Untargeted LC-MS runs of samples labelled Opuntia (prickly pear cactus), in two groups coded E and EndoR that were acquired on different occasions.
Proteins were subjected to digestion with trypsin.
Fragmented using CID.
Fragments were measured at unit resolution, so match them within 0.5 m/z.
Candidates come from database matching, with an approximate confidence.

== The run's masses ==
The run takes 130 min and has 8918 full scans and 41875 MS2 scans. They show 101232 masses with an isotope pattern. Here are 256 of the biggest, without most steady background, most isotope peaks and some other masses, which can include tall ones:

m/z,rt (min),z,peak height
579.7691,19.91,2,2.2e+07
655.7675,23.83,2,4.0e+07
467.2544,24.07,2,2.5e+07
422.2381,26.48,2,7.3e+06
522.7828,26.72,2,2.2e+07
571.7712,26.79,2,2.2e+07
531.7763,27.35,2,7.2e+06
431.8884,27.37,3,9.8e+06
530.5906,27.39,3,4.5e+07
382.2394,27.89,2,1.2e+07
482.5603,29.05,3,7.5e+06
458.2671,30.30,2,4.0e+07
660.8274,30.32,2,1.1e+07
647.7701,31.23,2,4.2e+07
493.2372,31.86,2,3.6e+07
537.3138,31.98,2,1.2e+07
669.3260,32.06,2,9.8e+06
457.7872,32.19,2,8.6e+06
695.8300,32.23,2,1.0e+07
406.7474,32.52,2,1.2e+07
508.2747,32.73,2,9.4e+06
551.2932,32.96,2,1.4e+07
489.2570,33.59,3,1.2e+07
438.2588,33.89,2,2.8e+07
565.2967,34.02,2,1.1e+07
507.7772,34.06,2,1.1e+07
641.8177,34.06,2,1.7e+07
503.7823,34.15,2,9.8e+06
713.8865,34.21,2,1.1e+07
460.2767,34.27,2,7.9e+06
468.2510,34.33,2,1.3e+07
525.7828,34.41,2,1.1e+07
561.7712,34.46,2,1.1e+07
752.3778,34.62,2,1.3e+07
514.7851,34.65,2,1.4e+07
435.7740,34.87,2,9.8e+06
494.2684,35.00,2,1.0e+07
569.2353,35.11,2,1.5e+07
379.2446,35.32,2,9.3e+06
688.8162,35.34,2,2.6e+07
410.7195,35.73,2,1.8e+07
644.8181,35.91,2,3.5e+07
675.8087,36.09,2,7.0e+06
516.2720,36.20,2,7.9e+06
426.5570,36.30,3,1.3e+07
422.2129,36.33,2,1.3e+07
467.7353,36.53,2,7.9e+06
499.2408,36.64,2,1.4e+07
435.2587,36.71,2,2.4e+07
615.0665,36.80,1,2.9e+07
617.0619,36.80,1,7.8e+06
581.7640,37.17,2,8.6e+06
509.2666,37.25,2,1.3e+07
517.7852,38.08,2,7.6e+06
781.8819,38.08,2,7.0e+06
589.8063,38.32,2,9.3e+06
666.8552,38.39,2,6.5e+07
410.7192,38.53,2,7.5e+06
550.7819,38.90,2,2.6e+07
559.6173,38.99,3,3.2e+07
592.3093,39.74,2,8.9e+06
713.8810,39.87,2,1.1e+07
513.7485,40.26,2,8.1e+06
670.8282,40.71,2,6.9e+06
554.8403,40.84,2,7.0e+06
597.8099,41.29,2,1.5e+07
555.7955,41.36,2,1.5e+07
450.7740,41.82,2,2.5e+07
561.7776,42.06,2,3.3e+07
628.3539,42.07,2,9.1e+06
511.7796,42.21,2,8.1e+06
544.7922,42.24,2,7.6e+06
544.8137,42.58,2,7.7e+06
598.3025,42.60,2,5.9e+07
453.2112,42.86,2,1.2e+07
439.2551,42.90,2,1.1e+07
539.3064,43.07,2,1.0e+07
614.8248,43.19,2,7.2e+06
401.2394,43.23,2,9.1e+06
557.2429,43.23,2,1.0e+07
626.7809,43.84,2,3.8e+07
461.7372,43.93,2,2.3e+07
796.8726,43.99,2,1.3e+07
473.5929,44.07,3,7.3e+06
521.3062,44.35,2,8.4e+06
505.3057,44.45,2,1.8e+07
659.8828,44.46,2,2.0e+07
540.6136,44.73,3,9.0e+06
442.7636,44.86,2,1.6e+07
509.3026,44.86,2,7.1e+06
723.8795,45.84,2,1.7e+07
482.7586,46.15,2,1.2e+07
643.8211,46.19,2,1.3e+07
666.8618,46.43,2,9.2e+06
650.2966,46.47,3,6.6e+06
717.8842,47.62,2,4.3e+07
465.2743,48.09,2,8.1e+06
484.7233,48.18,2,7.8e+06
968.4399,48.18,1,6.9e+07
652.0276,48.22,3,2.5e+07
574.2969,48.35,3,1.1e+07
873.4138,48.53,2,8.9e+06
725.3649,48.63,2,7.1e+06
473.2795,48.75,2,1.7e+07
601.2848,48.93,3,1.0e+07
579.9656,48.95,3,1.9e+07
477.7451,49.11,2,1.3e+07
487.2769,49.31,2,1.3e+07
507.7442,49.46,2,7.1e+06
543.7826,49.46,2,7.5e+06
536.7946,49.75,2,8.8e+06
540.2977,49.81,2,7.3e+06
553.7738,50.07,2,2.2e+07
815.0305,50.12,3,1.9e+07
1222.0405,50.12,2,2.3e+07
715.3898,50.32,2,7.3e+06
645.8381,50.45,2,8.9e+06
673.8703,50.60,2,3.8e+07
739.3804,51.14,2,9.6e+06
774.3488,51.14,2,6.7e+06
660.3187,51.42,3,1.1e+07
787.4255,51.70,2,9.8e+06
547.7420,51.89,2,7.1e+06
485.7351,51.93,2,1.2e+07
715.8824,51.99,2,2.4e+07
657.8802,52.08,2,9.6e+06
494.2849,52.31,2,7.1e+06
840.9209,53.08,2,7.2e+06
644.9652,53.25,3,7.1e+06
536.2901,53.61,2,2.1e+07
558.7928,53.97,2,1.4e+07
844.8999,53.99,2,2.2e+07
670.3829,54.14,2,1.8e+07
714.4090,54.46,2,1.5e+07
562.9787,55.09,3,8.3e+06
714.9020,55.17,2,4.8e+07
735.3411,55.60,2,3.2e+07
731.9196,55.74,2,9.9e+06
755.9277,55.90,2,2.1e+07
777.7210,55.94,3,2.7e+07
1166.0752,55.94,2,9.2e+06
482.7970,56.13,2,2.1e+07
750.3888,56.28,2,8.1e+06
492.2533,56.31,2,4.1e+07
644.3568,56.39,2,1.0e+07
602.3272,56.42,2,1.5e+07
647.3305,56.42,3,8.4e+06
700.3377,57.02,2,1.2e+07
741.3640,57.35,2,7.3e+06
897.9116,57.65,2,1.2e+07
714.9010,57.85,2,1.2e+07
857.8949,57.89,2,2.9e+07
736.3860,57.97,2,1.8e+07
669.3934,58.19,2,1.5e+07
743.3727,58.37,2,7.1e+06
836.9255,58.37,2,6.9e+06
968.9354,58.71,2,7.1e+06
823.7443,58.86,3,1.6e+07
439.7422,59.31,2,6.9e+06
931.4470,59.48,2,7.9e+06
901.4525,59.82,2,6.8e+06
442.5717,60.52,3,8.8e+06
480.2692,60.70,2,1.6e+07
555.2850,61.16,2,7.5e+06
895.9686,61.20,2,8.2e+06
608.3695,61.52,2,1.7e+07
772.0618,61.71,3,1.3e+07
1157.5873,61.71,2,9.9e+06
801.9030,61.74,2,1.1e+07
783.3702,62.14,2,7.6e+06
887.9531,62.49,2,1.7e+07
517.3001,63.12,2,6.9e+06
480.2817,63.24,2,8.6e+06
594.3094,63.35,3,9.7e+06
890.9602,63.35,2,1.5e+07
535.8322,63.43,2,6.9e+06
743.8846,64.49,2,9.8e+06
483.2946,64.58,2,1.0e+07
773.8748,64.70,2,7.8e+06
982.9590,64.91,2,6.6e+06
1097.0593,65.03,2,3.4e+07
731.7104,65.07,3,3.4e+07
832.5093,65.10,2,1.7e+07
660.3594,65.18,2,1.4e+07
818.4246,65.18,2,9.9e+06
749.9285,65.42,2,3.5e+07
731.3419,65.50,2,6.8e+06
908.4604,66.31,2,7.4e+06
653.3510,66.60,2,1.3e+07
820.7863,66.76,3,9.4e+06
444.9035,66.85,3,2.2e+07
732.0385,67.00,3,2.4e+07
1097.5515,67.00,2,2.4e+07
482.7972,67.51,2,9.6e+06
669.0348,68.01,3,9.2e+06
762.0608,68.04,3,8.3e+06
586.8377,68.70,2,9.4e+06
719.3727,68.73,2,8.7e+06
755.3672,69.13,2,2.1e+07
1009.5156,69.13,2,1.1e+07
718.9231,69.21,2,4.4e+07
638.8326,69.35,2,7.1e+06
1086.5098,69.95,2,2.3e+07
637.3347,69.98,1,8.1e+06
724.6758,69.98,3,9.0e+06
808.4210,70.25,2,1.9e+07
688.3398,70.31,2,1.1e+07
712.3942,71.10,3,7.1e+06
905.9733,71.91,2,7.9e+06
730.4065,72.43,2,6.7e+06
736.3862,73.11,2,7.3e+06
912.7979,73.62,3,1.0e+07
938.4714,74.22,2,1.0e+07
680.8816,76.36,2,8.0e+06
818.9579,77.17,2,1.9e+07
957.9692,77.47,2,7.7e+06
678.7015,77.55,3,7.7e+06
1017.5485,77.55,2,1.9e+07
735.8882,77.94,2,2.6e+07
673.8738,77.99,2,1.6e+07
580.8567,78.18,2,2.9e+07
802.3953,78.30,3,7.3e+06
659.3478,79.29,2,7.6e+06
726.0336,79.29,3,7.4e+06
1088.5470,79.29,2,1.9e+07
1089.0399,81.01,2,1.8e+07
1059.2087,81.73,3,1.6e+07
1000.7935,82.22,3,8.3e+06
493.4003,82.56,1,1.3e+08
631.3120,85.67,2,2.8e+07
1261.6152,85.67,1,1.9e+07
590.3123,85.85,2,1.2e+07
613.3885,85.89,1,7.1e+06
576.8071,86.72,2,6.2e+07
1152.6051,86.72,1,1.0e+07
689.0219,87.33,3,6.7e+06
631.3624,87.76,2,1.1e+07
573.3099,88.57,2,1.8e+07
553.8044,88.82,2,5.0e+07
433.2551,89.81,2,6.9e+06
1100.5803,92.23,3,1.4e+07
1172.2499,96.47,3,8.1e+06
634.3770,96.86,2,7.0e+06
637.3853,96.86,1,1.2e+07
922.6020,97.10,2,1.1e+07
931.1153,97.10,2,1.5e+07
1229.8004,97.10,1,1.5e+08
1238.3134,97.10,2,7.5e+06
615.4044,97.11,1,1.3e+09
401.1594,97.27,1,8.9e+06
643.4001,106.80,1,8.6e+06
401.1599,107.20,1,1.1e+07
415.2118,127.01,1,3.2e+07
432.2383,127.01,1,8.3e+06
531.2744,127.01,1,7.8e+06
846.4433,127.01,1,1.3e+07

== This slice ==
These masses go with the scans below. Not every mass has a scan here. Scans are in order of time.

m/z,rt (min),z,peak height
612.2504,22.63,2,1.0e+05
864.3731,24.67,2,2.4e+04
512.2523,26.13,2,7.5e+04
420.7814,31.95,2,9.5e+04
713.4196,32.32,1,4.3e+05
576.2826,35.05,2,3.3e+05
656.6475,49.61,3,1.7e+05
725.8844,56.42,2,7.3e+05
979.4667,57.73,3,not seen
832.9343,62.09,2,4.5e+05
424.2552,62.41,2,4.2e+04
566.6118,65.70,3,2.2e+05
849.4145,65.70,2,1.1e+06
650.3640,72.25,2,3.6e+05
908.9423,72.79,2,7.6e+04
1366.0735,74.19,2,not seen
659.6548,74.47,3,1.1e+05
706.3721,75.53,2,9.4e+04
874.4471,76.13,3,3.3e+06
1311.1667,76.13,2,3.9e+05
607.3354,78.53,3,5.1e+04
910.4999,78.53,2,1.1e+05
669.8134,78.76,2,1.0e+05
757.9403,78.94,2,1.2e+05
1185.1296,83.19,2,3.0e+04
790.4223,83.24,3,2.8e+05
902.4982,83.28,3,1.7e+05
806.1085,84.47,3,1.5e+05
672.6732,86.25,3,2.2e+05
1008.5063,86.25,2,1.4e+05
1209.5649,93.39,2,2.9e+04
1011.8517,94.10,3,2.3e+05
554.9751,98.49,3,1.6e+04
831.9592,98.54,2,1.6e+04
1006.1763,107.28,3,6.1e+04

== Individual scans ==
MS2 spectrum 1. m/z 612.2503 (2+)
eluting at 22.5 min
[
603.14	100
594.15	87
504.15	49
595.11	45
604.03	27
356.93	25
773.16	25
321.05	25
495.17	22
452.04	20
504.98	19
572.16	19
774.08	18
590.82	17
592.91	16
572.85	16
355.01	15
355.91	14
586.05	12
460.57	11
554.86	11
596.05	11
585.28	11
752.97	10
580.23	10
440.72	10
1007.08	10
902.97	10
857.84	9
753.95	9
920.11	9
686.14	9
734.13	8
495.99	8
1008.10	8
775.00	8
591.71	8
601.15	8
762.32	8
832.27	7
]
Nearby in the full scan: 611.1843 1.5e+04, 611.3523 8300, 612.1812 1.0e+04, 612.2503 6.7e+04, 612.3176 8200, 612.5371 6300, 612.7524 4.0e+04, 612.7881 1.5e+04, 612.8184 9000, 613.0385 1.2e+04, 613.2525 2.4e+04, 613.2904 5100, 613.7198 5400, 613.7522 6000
Peptide call: DTSM[Oxidation]SAYMSSK (fairly high) or DTSMSSYMSSK (very low)
The evidence is split between these peptides.
Peak assignments, assuming the first:
321.05 → y3
452.04 → y4
686.14 → y6
773.16 → y7
920.11 → y8
460.57 → y8++
1007.08 → y9
504.15 → y9++
554.86 → y10++
603.14 → precursor-H2O++
1008.10 → y9 M+1

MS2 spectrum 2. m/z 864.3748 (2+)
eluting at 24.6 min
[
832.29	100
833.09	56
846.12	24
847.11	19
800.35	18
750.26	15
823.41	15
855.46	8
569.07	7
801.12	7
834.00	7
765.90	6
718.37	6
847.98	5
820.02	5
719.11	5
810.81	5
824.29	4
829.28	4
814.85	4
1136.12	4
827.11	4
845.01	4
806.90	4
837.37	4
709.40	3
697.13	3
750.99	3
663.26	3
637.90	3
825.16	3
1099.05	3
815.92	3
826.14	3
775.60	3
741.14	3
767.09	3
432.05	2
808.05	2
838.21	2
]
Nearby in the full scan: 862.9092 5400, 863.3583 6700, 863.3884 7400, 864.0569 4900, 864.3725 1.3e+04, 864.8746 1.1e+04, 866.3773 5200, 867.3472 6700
Peptide call: IDM[Oxidation]SEYM[Oxidation]EQHSVAR (fairly high)
Peak assignments:
750.26 → y12++
855.46 → precursor-H2O++

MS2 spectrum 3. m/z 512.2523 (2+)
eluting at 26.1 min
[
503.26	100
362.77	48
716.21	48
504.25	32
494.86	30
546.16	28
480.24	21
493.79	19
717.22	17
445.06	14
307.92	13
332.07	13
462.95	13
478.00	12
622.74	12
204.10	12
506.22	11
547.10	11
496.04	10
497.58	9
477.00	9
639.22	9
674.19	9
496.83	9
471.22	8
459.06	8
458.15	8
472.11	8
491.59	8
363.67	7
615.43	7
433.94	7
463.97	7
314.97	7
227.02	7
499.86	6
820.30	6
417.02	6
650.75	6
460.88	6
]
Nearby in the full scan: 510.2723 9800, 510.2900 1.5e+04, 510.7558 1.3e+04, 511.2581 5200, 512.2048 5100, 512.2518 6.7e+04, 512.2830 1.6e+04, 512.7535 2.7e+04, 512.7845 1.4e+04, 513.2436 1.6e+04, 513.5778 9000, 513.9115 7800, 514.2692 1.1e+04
Peptide call: C[Carbamidomethyl]M[Oxidation]GLTIQGK (high)
Peak assignments:
204.10 → y2
332.07 → y3
445.06 → y4
546.16 → y5
716.21 → y7
307.92 → b2
478.00 → b4
820.30 → b7
314.97 → y3-NH3
674.19 → b6-H2O
503.26 → precursor-H2O++
547.10 → y5 M+1
717.22 → y7 M+1

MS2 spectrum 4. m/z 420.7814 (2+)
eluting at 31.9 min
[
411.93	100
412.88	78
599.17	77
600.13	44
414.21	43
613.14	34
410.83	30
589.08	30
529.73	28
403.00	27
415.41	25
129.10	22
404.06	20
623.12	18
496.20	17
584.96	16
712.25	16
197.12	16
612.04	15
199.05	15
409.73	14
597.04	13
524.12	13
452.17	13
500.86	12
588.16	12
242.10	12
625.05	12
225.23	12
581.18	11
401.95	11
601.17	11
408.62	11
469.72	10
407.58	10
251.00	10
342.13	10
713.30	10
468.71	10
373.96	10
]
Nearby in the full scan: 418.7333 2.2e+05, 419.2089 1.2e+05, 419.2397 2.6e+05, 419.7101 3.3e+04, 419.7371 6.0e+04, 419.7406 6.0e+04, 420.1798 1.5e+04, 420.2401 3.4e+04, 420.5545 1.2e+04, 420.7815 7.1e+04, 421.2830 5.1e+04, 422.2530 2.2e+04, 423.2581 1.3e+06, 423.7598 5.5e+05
Peptide call: no reliable match

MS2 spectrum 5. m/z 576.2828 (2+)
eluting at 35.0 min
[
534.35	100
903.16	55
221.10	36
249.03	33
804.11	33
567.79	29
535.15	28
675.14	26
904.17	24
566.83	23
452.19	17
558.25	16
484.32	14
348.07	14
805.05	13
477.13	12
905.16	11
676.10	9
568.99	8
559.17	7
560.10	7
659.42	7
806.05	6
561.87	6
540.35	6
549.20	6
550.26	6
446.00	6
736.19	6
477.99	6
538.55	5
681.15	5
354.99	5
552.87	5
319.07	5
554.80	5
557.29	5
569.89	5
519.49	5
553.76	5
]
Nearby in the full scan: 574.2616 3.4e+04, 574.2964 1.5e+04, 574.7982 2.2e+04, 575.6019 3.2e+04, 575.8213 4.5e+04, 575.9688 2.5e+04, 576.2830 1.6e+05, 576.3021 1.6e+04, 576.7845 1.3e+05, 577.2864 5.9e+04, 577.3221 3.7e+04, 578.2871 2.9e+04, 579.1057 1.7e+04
Peptide call: unassigned

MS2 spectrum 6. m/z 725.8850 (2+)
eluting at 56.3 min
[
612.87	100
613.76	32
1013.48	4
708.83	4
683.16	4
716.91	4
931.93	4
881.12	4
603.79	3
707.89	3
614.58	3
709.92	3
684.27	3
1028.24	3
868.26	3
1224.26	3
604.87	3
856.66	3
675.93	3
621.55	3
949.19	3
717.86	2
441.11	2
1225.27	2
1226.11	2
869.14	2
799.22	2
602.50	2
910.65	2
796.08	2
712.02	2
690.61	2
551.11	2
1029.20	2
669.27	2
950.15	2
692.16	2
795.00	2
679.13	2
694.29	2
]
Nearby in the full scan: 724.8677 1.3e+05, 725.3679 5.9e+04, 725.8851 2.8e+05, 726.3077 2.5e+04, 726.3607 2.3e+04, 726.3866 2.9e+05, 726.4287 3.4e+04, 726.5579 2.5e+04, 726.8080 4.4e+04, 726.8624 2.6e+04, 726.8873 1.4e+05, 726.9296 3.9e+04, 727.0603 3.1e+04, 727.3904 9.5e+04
Peptide call: ILPVGATSFSEAMK (low)
Peak assignments:
799.22 → y7
612.87 → y12++
716.91 → precursor-H2O++

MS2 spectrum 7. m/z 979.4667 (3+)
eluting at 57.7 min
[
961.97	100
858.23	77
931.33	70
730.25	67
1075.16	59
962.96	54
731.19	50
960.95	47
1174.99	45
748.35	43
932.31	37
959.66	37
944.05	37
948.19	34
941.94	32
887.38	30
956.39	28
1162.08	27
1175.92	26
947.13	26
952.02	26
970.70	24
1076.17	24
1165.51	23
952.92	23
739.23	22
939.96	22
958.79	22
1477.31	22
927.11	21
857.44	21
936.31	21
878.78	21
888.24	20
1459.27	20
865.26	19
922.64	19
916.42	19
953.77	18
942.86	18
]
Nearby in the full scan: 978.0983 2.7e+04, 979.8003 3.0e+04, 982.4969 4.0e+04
Peptide call: SSNADLPPHQEIGMPSLSPTMSEGNIAR (low)
Peak assignments:
730.25 → y14++
1174.99 → y22++
739.23 → b14++
931.33 → b18++
922.64 → b18-H2O++

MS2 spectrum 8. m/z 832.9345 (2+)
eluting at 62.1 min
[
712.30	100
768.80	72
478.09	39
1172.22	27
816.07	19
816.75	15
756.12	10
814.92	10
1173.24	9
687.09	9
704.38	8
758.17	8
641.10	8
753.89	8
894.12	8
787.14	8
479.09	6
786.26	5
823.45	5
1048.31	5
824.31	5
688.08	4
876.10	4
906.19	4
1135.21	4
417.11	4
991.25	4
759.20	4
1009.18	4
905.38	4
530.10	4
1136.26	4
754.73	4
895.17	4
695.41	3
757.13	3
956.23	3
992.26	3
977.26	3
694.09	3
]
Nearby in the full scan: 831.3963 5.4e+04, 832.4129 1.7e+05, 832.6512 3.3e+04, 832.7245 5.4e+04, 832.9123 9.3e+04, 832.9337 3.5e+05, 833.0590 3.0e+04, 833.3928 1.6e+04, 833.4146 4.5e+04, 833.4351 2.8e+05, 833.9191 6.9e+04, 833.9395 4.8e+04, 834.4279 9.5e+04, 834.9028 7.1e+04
Peptide call: SAVGGGTGSGFGSLLLER (medium)
Peak assignments:
417.11 → y3
787.14 → y7
991.25 → y9
704.38 → y15++
753.89 → y16++
1135.21 → b14
712.30 → y6-H2O
992.26 → y9 M+1
1136.26 → b14 M+1

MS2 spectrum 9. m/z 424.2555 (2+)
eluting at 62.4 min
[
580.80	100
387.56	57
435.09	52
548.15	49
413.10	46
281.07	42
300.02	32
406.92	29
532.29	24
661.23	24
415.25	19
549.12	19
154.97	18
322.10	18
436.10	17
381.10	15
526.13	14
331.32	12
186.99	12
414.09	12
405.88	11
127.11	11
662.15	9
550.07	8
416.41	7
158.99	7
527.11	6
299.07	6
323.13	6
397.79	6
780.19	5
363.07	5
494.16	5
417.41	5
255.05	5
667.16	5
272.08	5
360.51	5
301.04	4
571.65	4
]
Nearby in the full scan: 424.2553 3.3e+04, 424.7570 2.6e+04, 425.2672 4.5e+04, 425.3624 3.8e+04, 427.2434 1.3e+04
Peptide call: DALLLFR (low)
Peak assignments:
322.10 → y2
435.09 → y3
548.15 → y4
661.23 → y5
331.32 → y5++
186.99 → b2
300.02 → b3
413.10 → b4
526.13 → b5
158.99 → a2
272.08 → a3
415.25 → precursor-H2O++
414.09 → b4 M+1
436.10 → y3 M+1
527.11 → b5 M+1
549.12 → y4 M+1
662.15 → y5 M+1

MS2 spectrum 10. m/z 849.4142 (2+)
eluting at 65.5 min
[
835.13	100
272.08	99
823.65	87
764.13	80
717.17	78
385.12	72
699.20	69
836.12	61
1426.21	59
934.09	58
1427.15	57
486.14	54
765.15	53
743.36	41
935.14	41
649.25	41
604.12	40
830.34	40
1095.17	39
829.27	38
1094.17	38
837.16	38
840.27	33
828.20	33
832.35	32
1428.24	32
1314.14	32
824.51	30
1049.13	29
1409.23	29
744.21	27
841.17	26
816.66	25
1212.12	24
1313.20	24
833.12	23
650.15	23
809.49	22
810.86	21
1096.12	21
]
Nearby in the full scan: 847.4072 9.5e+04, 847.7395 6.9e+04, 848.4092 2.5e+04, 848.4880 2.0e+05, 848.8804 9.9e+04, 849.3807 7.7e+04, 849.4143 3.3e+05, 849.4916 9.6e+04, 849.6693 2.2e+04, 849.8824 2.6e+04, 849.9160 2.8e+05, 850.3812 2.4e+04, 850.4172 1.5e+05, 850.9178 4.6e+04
Peptide call: IVEDFC[Carbamidomethyl]VADYTLPR (high)
Peak assignments:
272.08 → y2
385.12 → y3
486.14 → y4
649.25 → y5
835.13 → y7
1094.17 → y9
743.36 → y12++
604.12 → b5
1049.13 → b9
1212.12 → b10
1313.20 → b11
764.13 → y6 or b6
934.09 → y8 or b8
840.27 → precursor-H2O++
650.15 → y5 M+1
836.12 → y7 M+1

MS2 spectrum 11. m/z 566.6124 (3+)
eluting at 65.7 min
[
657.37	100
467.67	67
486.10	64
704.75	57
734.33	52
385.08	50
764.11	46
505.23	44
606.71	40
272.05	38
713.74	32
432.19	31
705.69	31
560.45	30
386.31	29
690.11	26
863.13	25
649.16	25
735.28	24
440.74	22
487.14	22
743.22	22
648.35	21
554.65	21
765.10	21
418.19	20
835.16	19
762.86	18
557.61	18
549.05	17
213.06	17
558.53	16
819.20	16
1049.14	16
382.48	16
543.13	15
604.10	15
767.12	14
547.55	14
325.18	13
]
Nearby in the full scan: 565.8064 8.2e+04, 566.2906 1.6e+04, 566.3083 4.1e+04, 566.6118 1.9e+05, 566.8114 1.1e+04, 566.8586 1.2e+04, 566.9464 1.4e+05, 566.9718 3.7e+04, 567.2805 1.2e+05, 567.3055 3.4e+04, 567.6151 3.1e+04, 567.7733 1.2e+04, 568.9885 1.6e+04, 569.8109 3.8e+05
The same neutral mass as scan 10, in a different charge state and at about the same time. Recurring here: scan 10's b5, b9, y2, y3, y4, y5, y7 and y12++.
Peptide call: IVEDFC[Carbamidomethyl]VADYTLPR (high)
Peak assignments:
272.05 → y2
385.08 → y3
486.10 → y4
649.16 → y5
325.18 → y5++
835.16 → y7
418.19 → y7++
547.55 → y9++
743.22 → y12++
213.06 → b2
604.10 → b5
764.11 → b6
863.13 → b7
432.19 → b7++
1049.14 → b9
606.71 → b10++
657.37 → b11++
713.74 → b12++
734.33 → y12-H2O++
648.35 → b11-H2O++
704.75 → b12-H2O++
382.48 → y6++ or b6++
467.67 → b8++ or y8++
560.45 → precursor-H2O+++
487.14 → y4 M+1
765.10 → b6 M+1

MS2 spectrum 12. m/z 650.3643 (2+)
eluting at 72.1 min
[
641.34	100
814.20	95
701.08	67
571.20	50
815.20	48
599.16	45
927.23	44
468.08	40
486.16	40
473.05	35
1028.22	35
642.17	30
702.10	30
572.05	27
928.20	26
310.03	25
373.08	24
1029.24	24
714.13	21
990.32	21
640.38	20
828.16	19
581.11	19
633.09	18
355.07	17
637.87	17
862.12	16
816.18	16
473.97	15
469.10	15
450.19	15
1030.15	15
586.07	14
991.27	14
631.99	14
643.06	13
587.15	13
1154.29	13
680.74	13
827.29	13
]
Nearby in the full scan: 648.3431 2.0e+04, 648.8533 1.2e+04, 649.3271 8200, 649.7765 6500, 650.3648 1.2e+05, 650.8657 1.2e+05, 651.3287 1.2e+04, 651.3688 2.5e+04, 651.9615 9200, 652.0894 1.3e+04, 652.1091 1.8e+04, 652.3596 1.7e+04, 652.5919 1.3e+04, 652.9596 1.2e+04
Peptide call: SALTLLDIYYK (high)
Peak assignments:
310.03 → y2
473.05 → y3
586.07 → y4
701.08 → y5
814.20 → y6
927.23 → y7
1028.22 → y8
571.20 → y9++
373.08 → b4
486.16 → b5
599.16 → b6
714.13 → b7
827.29 → b8
990.32 → b9
355.07 → b4-H2O
468.08 → b5-H2O
581.11 → b6-H2O
641.34 → precursor-H2O++
469.10 → b5-H2O M+1
473.97 → y3 M+1
702.10 → y5 M+1
815.20 → y6 M+1
928.20 → y7 M+1
991.27 → b9 M+1
1029.24 → y8 M+1

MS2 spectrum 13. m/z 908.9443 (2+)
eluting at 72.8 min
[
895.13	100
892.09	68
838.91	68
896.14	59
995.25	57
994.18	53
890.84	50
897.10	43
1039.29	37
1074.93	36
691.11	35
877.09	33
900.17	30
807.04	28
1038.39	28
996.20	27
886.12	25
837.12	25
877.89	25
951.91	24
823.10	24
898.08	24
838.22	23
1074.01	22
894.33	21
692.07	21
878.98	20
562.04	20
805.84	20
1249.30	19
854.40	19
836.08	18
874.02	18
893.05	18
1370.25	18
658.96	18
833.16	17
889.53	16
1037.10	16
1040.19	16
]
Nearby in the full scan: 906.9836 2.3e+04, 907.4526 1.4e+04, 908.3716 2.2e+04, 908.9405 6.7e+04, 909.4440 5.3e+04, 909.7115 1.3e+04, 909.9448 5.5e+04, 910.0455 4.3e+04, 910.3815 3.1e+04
Peptide call: FGELDNFVGFSDVTAAK (medium)
Peak assignments:
691.11 → y7
895.13 → y9
994.18 → y10
1370.25 → y13
562.04 → b5
823.10 → b7
658.96 → b6-NH3
900.17 → precursor-H2O++
692.07 → y7 M+1
896.14 → y9 M+1

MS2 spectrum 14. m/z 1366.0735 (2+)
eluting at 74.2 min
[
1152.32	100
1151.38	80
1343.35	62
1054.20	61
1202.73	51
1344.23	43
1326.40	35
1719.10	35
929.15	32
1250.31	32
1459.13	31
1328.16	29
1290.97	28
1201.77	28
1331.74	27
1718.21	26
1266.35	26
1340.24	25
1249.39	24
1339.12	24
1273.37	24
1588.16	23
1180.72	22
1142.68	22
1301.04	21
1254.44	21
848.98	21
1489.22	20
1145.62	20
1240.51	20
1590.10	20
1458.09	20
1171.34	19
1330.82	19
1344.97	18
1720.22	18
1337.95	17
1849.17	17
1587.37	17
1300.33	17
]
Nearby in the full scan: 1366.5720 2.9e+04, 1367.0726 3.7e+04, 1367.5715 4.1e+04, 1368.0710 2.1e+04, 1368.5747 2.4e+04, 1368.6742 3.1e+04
Peptide call: AEQTPDELEMEDGDEIDAMLHQTGG (high)
Peak assignments:
929.15 → y9
1171.34 → y11
1343.35 → y13
1587.37 → y15
1151.38 → y21++
1201.77 → y22++
1273.37 → b11
1249.39 → b22++
1344.23 → y13 M+1

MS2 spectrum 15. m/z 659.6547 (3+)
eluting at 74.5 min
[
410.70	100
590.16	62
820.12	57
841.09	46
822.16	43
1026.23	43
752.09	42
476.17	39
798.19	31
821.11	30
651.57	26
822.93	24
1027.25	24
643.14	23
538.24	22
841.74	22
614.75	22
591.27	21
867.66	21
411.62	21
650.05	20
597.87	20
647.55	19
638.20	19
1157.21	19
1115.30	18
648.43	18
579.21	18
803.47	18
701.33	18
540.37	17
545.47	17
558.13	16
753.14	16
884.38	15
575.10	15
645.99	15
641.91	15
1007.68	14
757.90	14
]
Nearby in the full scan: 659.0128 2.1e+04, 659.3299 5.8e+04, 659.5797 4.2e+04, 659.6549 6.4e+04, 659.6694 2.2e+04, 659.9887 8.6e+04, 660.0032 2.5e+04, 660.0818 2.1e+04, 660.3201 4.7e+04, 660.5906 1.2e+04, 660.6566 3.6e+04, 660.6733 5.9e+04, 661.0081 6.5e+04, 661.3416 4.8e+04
Peptide call: LEIELAEVEMPGLMSC[Carbamidomethyl]R (low) or LEIELAEVEMPGLM[Oxidation]AC[Carbamidomethyl]R (very low)
The evidence is split between these peptides.
Peak assignments, assuming the first:
820.12 → y7
410.70 → y7++
476.17 → y8++
540.37 → y9++
590.16 → y10++
867.66 → y15++
798.19 → b7
1026.23 → b9
1157.21 → b10
579.21 → b10++
822.16 → b15++
821.11 → y7 M+1
1027.25 → b9 M+1

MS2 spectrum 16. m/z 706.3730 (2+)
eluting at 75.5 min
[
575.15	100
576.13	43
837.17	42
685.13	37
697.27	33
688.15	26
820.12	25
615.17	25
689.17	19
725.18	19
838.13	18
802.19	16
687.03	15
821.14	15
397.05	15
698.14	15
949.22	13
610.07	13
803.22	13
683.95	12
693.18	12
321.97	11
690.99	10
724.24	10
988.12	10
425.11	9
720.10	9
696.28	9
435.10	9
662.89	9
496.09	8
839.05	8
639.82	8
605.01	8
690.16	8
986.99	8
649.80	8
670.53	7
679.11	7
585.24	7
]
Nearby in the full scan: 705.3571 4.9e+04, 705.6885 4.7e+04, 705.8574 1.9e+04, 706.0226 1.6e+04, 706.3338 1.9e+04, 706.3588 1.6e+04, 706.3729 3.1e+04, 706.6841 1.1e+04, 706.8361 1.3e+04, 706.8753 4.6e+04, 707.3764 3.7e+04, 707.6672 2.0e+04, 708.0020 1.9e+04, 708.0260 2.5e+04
Peptide call: LADYFNIPGVFR (high)
Peak assignments:
321.97 → y2
575.15 → y5
688.15 → y6
802.19 → y7
949.22 → y8
649.80 → y11++
610.07 → b5
724.24 → b6
837.17 → b7
820.12 → b7-NH3
435.10 → a4
697.27 → precursor-H2O++
576.13 → y5 M+1
821.14 → b7-NH3 M+1
838.13 → b7 M+1

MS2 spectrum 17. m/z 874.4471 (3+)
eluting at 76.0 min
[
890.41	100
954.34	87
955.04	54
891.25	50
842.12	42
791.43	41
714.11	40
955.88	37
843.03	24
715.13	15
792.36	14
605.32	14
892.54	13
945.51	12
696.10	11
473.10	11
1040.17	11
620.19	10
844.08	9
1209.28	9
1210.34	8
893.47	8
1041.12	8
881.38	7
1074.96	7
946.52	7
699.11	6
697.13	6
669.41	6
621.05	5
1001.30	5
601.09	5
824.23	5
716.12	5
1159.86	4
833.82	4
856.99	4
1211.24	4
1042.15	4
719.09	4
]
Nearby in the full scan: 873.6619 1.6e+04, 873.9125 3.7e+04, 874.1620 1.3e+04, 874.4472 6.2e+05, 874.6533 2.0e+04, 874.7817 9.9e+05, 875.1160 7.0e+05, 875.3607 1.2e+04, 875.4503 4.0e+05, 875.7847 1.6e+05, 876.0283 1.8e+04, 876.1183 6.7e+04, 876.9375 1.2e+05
Peptide call: IETQEIQPTPFQPYTEVFGIQR (fairly high)
Peak assignments:
473.10 → y4
620.19 → y5
719.09 → y6
1209.28 → y10
605.32 → y10++
669.41 → y11++
791.43 → y13++
890.41 → y15++
954.34 → y16++
601.09 → b5
714.11 → b6
1040.17 → b9
1001.30 → b17++
1074.96 → b18++
1159.86 → b20++
881.38 → y15-H2O++
945.51 → y16-H2O++
696.10 → b6-H2O
824.23 → b7-H2O
842.12 → b7 or y14++
621.05 → y5 M+1
715.13 → b6 M+1
1041.12 → b9 M+1
1210.34 → y10 M+1

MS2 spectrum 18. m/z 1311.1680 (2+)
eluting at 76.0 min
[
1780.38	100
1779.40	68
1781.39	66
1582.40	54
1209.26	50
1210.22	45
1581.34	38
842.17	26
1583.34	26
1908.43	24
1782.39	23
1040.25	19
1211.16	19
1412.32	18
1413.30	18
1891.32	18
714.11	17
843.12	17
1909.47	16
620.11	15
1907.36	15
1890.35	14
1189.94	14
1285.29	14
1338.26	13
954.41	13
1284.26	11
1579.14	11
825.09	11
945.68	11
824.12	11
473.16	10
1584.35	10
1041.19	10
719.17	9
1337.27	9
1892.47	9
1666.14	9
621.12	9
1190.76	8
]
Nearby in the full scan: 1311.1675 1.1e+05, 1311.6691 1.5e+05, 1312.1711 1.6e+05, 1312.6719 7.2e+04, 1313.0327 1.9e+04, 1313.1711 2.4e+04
The same neutral mass as scan 17, at another charge and at about the same time. Shared peaks include that scan's b6, b9, y4, y5, y6, y10 and y16++.
Peptide call: IETQEIQPTPFQPYTEVFGIQR (fairly high)
Peak assignments:
473.16 → y4
620.11 → y5
719.17 → y6
1209.26 → y10
1337.27 → y11
1581.34 → y13
954.41 → y16++
1189.94 → y20++
714.11 → b6
842.17 → b7
1040.25 → b9
1284.26 → b11
1412.32 → b12
824.12 → b7-H2O
825.09 → b7-NH3
843.12 → b7 M+1
1041.19 → b9 M+1
1210.22 → y10 M+1
1413.30 → b12 M+1

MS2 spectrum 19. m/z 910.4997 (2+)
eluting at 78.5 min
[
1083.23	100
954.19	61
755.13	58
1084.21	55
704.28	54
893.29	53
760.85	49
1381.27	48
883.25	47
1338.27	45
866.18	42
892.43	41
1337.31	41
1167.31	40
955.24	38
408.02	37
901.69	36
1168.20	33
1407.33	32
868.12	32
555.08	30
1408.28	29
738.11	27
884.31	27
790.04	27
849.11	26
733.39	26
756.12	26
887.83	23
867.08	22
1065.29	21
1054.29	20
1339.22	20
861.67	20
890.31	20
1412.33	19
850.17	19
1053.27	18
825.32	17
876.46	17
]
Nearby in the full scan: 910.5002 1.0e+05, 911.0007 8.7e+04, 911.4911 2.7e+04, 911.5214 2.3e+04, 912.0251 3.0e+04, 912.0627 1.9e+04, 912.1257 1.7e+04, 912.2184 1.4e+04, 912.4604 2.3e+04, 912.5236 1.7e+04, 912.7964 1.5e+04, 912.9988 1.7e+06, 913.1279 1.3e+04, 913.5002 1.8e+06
Peptide call: GLALQGLNVAQSLFSSSK (high)
Peak assignments:
408.02 → y4
555.08 → y5
755.13 → y7
883.25 → y8
954.19 → y9
1053.27 → y10
1167.31 → y11
1337.31 → y13
733.39 → y14++
790.04 → y15++
825.32 → y16++
866.18 → b9
1065.29 → b11
1412.33 → b14
738.11 → y7-NH3
849.11 → b9-NH3
901.69 → precursor-H2O++
756.12 → y7 M+1
867.08 → b9 M+1
884.31 → y8 M+1
955.24 → y9 M+1
1168.20 → y11 M+1

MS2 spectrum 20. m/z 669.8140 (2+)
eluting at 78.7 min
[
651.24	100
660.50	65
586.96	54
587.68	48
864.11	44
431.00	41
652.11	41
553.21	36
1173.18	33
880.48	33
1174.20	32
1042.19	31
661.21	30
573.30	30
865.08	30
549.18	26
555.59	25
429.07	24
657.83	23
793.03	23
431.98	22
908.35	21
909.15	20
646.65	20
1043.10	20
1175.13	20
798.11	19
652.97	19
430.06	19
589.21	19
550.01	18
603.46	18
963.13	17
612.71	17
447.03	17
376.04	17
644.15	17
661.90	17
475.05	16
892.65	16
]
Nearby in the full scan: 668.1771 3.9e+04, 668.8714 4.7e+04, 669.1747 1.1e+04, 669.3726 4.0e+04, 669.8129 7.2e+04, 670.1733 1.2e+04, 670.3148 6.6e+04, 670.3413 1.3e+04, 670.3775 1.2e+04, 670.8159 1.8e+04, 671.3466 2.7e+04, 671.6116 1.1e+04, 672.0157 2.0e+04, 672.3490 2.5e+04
Peptide call: LDFVADHPFMF (medium) or IDFVADHPFMF (very low)
I/L variants: identical fragment masses.
Peak assignments, assuming the first:
793.03 → y6
864.11 → y7
963.13 → y8
555.59 → y9++
376.04 → b3
475.05 → b4
798.11 → b7
1042.19 → b9
1173.18 → b10
586.96 → b10++
447.03 → a4
660.50 → precursor-H2O++
865.08 → y7 M+1
1043.10 → b9 M+1

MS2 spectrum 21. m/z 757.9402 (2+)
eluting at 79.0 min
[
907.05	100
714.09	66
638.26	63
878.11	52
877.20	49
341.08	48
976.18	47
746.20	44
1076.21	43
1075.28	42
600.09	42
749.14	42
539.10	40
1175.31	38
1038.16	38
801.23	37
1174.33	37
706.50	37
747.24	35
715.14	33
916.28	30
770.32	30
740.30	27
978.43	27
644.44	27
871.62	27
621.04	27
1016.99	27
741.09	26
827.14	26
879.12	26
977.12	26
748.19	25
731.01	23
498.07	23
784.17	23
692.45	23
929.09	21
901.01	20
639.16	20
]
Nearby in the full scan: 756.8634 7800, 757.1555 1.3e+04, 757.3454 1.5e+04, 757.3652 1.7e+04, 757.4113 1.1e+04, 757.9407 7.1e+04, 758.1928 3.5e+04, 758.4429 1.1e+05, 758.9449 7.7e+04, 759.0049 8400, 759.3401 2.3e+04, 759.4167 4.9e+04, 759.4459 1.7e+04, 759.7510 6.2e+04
Peptide call: NLIVVVYNPLGWK (high)
Peak assignments:
600.09 → y5
714.09 → y6
877.20 → y7
976.18 → y8
1075.28 → y9
1174.33 → y10
644.44 → y11++
341.08 → b3
539.10 → b5
638.26 → b6
801.23 → b7
621.04 → b6-NH3
784.17 → b7-NH3
749.14 → precursor-H2O++
639.16 → b6 M+1
715.14 → y6 M+1
977.12 → y8 M+1

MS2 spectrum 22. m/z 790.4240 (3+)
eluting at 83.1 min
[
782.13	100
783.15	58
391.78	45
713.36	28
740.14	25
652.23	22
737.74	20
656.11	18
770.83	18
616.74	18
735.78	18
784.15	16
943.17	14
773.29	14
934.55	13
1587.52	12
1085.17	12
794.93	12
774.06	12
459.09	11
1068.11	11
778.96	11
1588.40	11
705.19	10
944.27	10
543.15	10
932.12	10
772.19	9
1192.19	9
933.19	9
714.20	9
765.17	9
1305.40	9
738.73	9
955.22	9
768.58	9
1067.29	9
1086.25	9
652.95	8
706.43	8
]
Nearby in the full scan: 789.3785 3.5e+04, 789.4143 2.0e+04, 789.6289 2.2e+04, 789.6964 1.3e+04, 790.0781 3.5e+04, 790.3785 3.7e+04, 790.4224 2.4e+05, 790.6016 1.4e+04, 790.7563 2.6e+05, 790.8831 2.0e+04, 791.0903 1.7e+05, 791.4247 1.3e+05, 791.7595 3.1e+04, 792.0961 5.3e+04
Peptide call: PGLQFIDNSLFAGNLPPELAQK (low)
Peak assignments:
459.09 → y4
782.13 → y7
391.78 → y7++
656.11 → b6
1085.17 → b10
616.74 → b11++
652.23 → b12++
737.74 → b14++
1587.52 → b15
765.17 → y7-NH3
955.22 → b9-NH3
1067.29 → b10-H2O
543.15 → b5 or b10++
783.15 → y7 M+1
1086.25 → b10 M+1
1588.40 → b15 M+1

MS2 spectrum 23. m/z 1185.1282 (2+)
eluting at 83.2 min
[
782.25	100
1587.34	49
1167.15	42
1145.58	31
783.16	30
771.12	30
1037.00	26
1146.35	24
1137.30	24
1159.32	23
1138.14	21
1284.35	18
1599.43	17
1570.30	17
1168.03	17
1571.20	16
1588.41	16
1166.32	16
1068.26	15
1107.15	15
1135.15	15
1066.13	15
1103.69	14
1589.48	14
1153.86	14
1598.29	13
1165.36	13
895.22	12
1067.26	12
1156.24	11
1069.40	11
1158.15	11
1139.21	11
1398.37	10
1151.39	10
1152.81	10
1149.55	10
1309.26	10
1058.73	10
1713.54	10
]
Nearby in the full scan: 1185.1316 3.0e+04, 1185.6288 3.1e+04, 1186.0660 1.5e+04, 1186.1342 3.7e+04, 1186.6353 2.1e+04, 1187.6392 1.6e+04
Peptide call: PGLQFIDNSLFAGNLPPELAQK (fairly high)
Peak assignments:
782.25 → y7
895.22 → y8
1066.13 → y10
1137.30 → y11
1284.35 → y12
1713.54 → y16
771.12 → b7
1587.34 → b15
1068.26 → b10-NH3
783.16 → y7 M+1
1069.40 → b10-NH3 M+1
1138.14 → y11 M+1
1588.41 → b15 M+1

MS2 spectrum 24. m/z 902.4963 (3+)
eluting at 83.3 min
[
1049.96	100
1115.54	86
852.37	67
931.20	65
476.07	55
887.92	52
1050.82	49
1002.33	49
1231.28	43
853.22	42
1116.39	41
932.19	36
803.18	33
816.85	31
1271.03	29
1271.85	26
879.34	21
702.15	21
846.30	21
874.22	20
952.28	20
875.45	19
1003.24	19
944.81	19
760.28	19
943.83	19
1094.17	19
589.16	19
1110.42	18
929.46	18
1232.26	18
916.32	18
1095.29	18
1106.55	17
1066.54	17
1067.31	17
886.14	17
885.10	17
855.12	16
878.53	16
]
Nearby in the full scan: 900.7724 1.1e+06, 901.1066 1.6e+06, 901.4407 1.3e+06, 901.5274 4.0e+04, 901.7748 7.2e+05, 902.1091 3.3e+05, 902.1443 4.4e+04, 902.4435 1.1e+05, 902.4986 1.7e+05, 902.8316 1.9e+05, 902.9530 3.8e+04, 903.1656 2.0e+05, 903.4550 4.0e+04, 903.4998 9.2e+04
Peptide call: IAGSVSPNEPAAPASLGLAAGATILETVK (fairly high)
Peak assignments:
476.07 → y4
589.16 → y5
702.15 → y6
803.18 → y7
874.22 → y8
931.20 → y9
1002.33 → y10
855.12 → b9
952.28 → b10
1094.17 → b12
760.28 → b17++
816.85 → b18++
852.37 → b19++
887.92 → b20++
916.32 → b21++
1115.54 → b25++
1049.96 → b24-H2O++
1106.55 → b25-H2O++
1271.03 → b28-H2O++
932.19 → y9 M+1
1003.24 → y10 M+1

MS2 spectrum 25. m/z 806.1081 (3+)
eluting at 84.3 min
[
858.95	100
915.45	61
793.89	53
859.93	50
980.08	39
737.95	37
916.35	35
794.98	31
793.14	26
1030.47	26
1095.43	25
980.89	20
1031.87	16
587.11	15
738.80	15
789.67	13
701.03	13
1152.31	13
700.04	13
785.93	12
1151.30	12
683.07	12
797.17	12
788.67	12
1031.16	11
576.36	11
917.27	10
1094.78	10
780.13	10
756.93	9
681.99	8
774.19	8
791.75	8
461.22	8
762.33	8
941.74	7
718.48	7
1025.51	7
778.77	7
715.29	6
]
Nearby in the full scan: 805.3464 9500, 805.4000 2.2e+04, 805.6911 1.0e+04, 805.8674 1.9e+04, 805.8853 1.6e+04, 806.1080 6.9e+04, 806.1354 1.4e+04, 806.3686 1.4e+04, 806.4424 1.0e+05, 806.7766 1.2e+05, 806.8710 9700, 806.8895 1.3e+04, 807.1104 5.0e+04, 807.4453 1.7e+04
Peptide call: LNETEIIEPLIPSVLSNLEHR (fairly high)
Peak assignments:
1151.30 → y10
576.36 → y10++
737.95 → y13++
858.95 → y15++
915.45 → y16++
980.08 → y17++
1030.47 → y18++
1095.43 → y19++
587.11 → b5
700.04 → b6
1152.31 → b10
762.33 → y20-H2O+++
683.07 → b6-NH3
681.99 → b12++ or b6-H2O

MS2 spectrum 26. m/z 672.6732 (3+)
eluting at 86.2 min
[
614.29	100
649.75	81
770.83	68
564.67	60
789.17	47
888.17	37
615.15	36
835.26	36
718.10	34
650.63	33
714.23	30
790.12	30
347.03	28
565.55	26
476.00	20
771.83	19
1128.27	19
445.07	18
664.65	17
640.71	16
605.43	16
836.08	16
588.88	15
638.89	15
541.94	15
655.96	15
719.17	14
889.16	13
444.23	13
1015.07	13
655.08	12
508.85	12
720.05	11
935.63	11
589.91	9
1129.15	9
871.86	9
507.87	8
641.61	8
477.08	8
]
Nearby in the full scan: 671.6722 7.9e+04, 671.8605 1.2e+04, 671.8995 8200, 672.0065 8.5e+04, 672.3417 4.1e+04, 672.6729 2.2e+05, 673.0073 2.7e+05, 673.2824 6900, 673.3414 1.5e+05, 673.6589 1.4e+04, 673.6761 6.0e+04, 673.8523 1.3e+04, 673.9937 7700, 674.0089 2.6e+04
Peptide call: QLEESEIDAIVAEIEAEK (fairly high)
Peak assignments:
347.03 → y3
476.00 → y4
718.10 → y6
789.17 → y7
888.17 → y8
507.87 → b9++
1128.27 → b10
564.67 → b10++
614.29 → b11++
649.75 → b12++
714.23 → b13++
770.83 → b14++
835.26 → b15++
640.71 → b12-H2O++
477.08 → y4 M+1
719.17 → y6 M+1
790.12 → y7 M+1
889.16 → y8 M+1
1129.15 → b10 M+1

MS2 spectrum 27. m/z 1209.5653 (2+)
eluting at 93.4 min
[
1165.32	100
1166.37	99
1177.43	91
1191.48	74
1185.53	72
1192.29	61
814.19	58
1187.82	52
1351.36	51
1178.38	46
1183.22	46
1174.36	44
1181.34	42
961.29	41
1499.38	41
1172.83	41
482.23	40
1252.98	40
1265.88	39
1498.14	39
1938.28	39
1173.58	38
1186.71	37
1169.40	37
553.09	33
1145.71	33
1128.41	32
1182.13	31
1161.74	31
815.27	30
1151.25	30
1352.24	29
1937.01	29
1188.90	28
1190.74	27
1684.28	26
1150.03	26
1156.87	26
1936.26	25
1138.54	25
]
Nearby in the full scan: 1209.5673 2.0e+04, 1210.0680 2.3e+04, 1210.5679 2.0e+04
Peptide call: LM[Oxidation]ADAESGEFWGFFGGFAPLPR (fairly high)
Peak assignments:
482.23 → y4
553.09 → y5
814.19 → y8
961.29 → y9
1165.32 → y11
1351.36 → y12
815.27 → y8 M+1
1352.24 → y12 M+1

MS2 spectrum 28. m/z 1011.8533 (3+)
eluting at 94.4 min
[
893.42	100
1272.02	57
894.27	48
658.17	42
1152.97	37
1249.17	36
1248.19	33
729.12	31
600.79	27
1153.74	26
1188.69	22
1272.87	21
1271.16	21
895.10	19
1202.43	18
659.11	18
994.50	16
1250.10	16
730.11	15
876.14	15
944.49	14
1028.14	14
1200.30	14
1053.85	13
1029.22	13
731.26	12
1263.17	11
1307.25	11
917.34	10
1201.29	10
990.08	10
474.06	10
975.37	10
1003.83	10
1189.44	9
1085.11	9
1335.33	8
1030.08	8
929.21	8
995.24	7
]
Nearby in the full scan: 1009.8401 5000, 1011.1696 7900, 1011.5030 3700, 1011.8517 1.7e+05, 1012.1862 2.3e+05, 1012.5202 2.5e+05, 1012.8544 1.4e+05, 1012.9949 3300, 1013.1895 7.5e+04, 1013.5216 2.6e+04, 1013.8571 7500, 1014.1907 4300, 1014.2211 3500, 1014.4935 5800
Peptide call: QYSLPPNEVGYPGGIFNPLNFAPTLEAK (fairly high)
Peak assignments:
658.17 → y6
729.12 → y7
876.14 → y8
990.08 → y9
1200.30 → y11
600.79 → y11++
893.42 → y17++
1003.83 → y19++
1272.02 → y24++
929.21 → b8
1028.14 → b9
1085.11 → b10
1248.19 → b11
917.34 → b17++
1152.97 → b21++
1188.69 → b22++
995.24 → y19-NH3++
474.06 → b4-H2O
659.11 → y6 M+1
1201.29 → y11 M+1

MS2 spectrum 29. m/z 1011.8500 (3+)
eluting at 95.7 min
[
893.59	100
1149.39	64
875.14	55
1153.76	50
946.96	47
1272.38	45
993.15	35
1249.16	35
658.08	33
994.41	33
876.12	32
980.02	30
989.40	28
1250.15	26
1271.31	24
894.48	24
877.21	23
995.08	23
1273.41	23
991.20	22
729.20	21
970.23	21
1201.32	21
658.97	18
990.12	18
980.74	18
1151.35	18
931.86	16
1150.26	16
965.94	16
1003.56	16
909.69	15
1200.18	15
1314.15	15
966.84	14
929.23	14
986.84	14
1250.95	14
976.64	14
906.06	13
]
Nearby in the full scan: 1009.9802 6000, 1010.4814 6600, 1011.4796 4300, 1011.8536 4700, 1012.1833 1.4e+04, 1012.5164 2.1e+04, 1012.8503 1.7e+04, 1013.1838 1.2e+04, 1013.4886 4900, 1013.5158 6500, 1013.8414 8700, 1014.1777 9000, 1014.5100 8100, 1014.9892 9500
The same precursor as scan 28. Shared peaks include scan 28's b8, y6, y7, y9, y11, y17++ and y19++.
Peptide call: QYSLPPNEVGYPGGIFNPLNFAPTLEAK (fairly high)
Peak assignments:
658.08 → y6
729.20 → y7
990.12 → y9
1200.18 → y11
893.59 → y17++
1003.56 → y19++
1271.31 → y24++
929.23 → b8
965.94 → b18++ or y18-H2O++
658.97 → y6 M+1

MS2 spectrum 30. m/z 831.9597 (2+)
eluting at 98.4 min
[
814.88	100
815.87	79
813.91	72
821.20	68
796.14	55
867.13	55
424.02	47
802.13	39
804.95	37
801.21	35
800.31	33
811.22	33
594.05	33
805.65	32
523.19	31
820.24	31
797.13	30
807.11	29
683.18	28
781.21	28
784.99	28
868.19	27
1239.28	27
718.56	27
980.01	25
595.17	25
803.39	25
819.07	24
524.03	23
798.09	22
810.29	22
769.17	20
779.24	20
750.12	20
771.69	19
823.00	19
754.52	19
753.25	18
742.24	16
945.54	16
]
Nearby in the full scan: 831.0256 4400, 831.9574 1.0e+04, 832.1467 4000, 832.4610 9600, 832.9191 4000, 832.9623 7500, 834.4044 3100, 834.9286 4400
Peptide call: LILDDLLSWAVNYK (fairly high)
Peak assignments:
424.02 → y3
523.19 → y4
594.05 → y5
867.13 → y7
718.56 → y12++
683.18 → b6
796.14 → b7
1239.28 → b11
823.00 → precursor-H2O++
797.13 → b7 M+1
868.19 → y7 M+1

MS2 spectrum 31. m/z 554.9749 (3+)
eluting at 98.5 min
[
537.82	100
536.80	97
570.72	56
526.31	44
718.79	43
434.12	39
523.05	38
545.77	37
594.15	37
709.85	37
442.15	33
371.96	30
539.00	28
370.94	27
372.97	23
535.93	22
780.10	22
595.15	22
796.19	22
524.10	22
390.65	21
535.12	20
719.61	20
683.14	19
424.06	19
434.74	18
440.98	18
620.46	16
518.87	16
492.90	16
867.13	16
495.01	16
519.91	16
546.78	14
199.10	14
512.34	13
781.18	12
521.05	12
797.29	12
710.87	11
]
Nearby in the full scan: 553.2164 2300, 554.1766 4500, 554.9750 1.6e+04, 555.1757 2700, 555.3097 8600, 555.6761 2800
The same neutral mass as scan 30, in a different charge state and at about the same time. Recurring here: scan 30's b6, b7, y3, y4, y5, y7 and y12++.
Peptide call: LILDDLLSWAVNYK (high)
Peak assignments:
424.06 → y3
523.05 → y4
594.15 → y5
780.10 → y6
390.65 → y6++
867.13 → y7
434.12 → y7++
718.79 → y12++
683.14 → b6
796.19 → b7
442.15 → b8++
535.12 → b9++
570.72 → b10++
620.46 → b11++
526.31 → b9-H2O++
199.10 → a2
781.18 → y6 M+1
797.29 → b7 M+1

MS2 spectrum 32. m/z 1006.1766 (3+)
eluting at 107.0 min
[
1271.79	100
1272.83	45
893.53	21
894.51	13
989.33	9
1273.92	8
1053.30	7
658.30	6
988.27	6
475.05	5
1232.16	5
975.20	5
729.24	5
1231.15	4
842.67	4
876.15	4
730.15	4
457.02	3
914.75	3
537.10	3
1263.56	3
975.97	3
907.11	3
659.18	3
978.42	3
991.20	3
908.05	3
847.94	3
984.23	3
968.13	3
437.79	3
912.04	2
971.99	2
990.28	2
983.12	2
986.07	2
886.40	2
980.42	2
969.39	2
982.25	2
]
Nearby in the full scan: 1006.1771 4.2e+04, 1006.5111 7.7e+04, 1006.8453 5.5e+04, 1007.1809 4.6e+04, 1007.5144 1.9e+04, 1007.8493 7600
Against scan 29, this peptide measures about 17.02 Da lighter. Shared peaks include scan 29's y6, y7, y17++ and y24++.
Peptide call: [Gln->pyro-Glu]-QYSLPPNEVGYPGGIFNPLNFAPTLEAK (fairly high)
Peak assignments:
658.30 → y6
729.24 → y7
893.53 → y17++
1271.79 → y24++
475.05 → b4
457.02 → b4-H2O
659.18 → y6 M+1

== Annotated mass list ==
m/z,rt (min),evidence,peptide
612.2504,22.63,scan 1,DTSM[Oxidation]SAYMSSK
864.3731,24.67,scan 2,IDM[Oxidation]SEYM[Oxidation]EQHSVAR
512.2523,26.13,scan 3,C[Carbamidomethyl]M[Oxidation]GLTIQGK
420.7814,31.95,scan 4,unknown
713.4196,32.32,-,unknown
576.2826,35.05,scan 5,unknown
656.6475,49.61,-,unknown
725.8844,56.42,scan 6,ILPVGATSFSEAMK (uncertain)
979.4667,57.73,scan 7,SSNADLPPHQEIGMPSLSPTMSEGNIAR (only a guess)
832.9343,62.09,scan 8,SAVGGGTGSGFGSLLLER (uncertain)
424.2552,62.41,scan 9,DALLLFR (uncertain)
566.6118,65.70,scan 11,IVEDFC[Carbamidomethyl]VADYTLPR
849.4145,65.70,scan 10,IVEDFC[Carbamidomethyl]VADYTLPR
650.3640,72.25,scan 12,SALTLLDIYYK
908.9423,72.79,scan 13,FGELDNFVGFSDVTAAK (uncertain)
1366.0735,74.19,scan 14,AEQTPDELEMEDGDEIDAMLHQTGG
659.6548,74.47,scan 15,LEIELAEVEMPGLMSC[Carbamidomethyl]R (uncertain)
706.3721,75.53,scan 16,LADYFNIPGVFR
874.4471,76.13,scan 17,IETQEIQPTPFQPYTEVFGIQR
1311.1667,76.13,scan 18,IETQEIQPTPFQPYTEVFGIQR
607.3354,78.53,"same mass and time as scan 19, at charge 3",GLALQGLNVAQSLFSSSK
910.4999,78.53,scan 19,GLALQGLNVAQSLFSSSK
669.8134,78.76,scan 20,LDFVADHPFMF (I or L uncertain)
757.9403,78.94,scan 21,NLIVVVYNPLGWK
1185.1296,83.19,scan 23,PGLQFIDNSLFAGNLPPELAQK
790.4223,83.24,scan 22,PGLQFIDNSLFAGNLPPELAQK (uncertain)
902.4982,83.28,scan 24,IAGSVSPNEPAAPASLGLAAGATILETVK
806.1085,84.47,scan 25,LNETEIIEPLIPSVLSNLEHR
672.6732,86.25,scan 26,QLEESEIDAIVAEIEAEK
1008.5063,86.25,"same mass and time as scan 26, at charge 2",QLEESEIDAIVAEIEAEK
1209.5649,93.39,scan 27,LM[Oxidation]ADAESGEFWGFFGGFAPLPR
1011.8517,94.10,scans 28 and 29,QYSLPPNEVGYPGGIFNPLNFAPTLEAK
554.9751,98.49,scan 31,LILDDLLSWAVNYK
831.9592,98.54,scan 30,LILDDLLSWAVNYK
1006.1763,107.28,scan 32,[Gln->pyro-Glu]-QYSLPPNEVGYPGGIFNPLNFAPTLEAK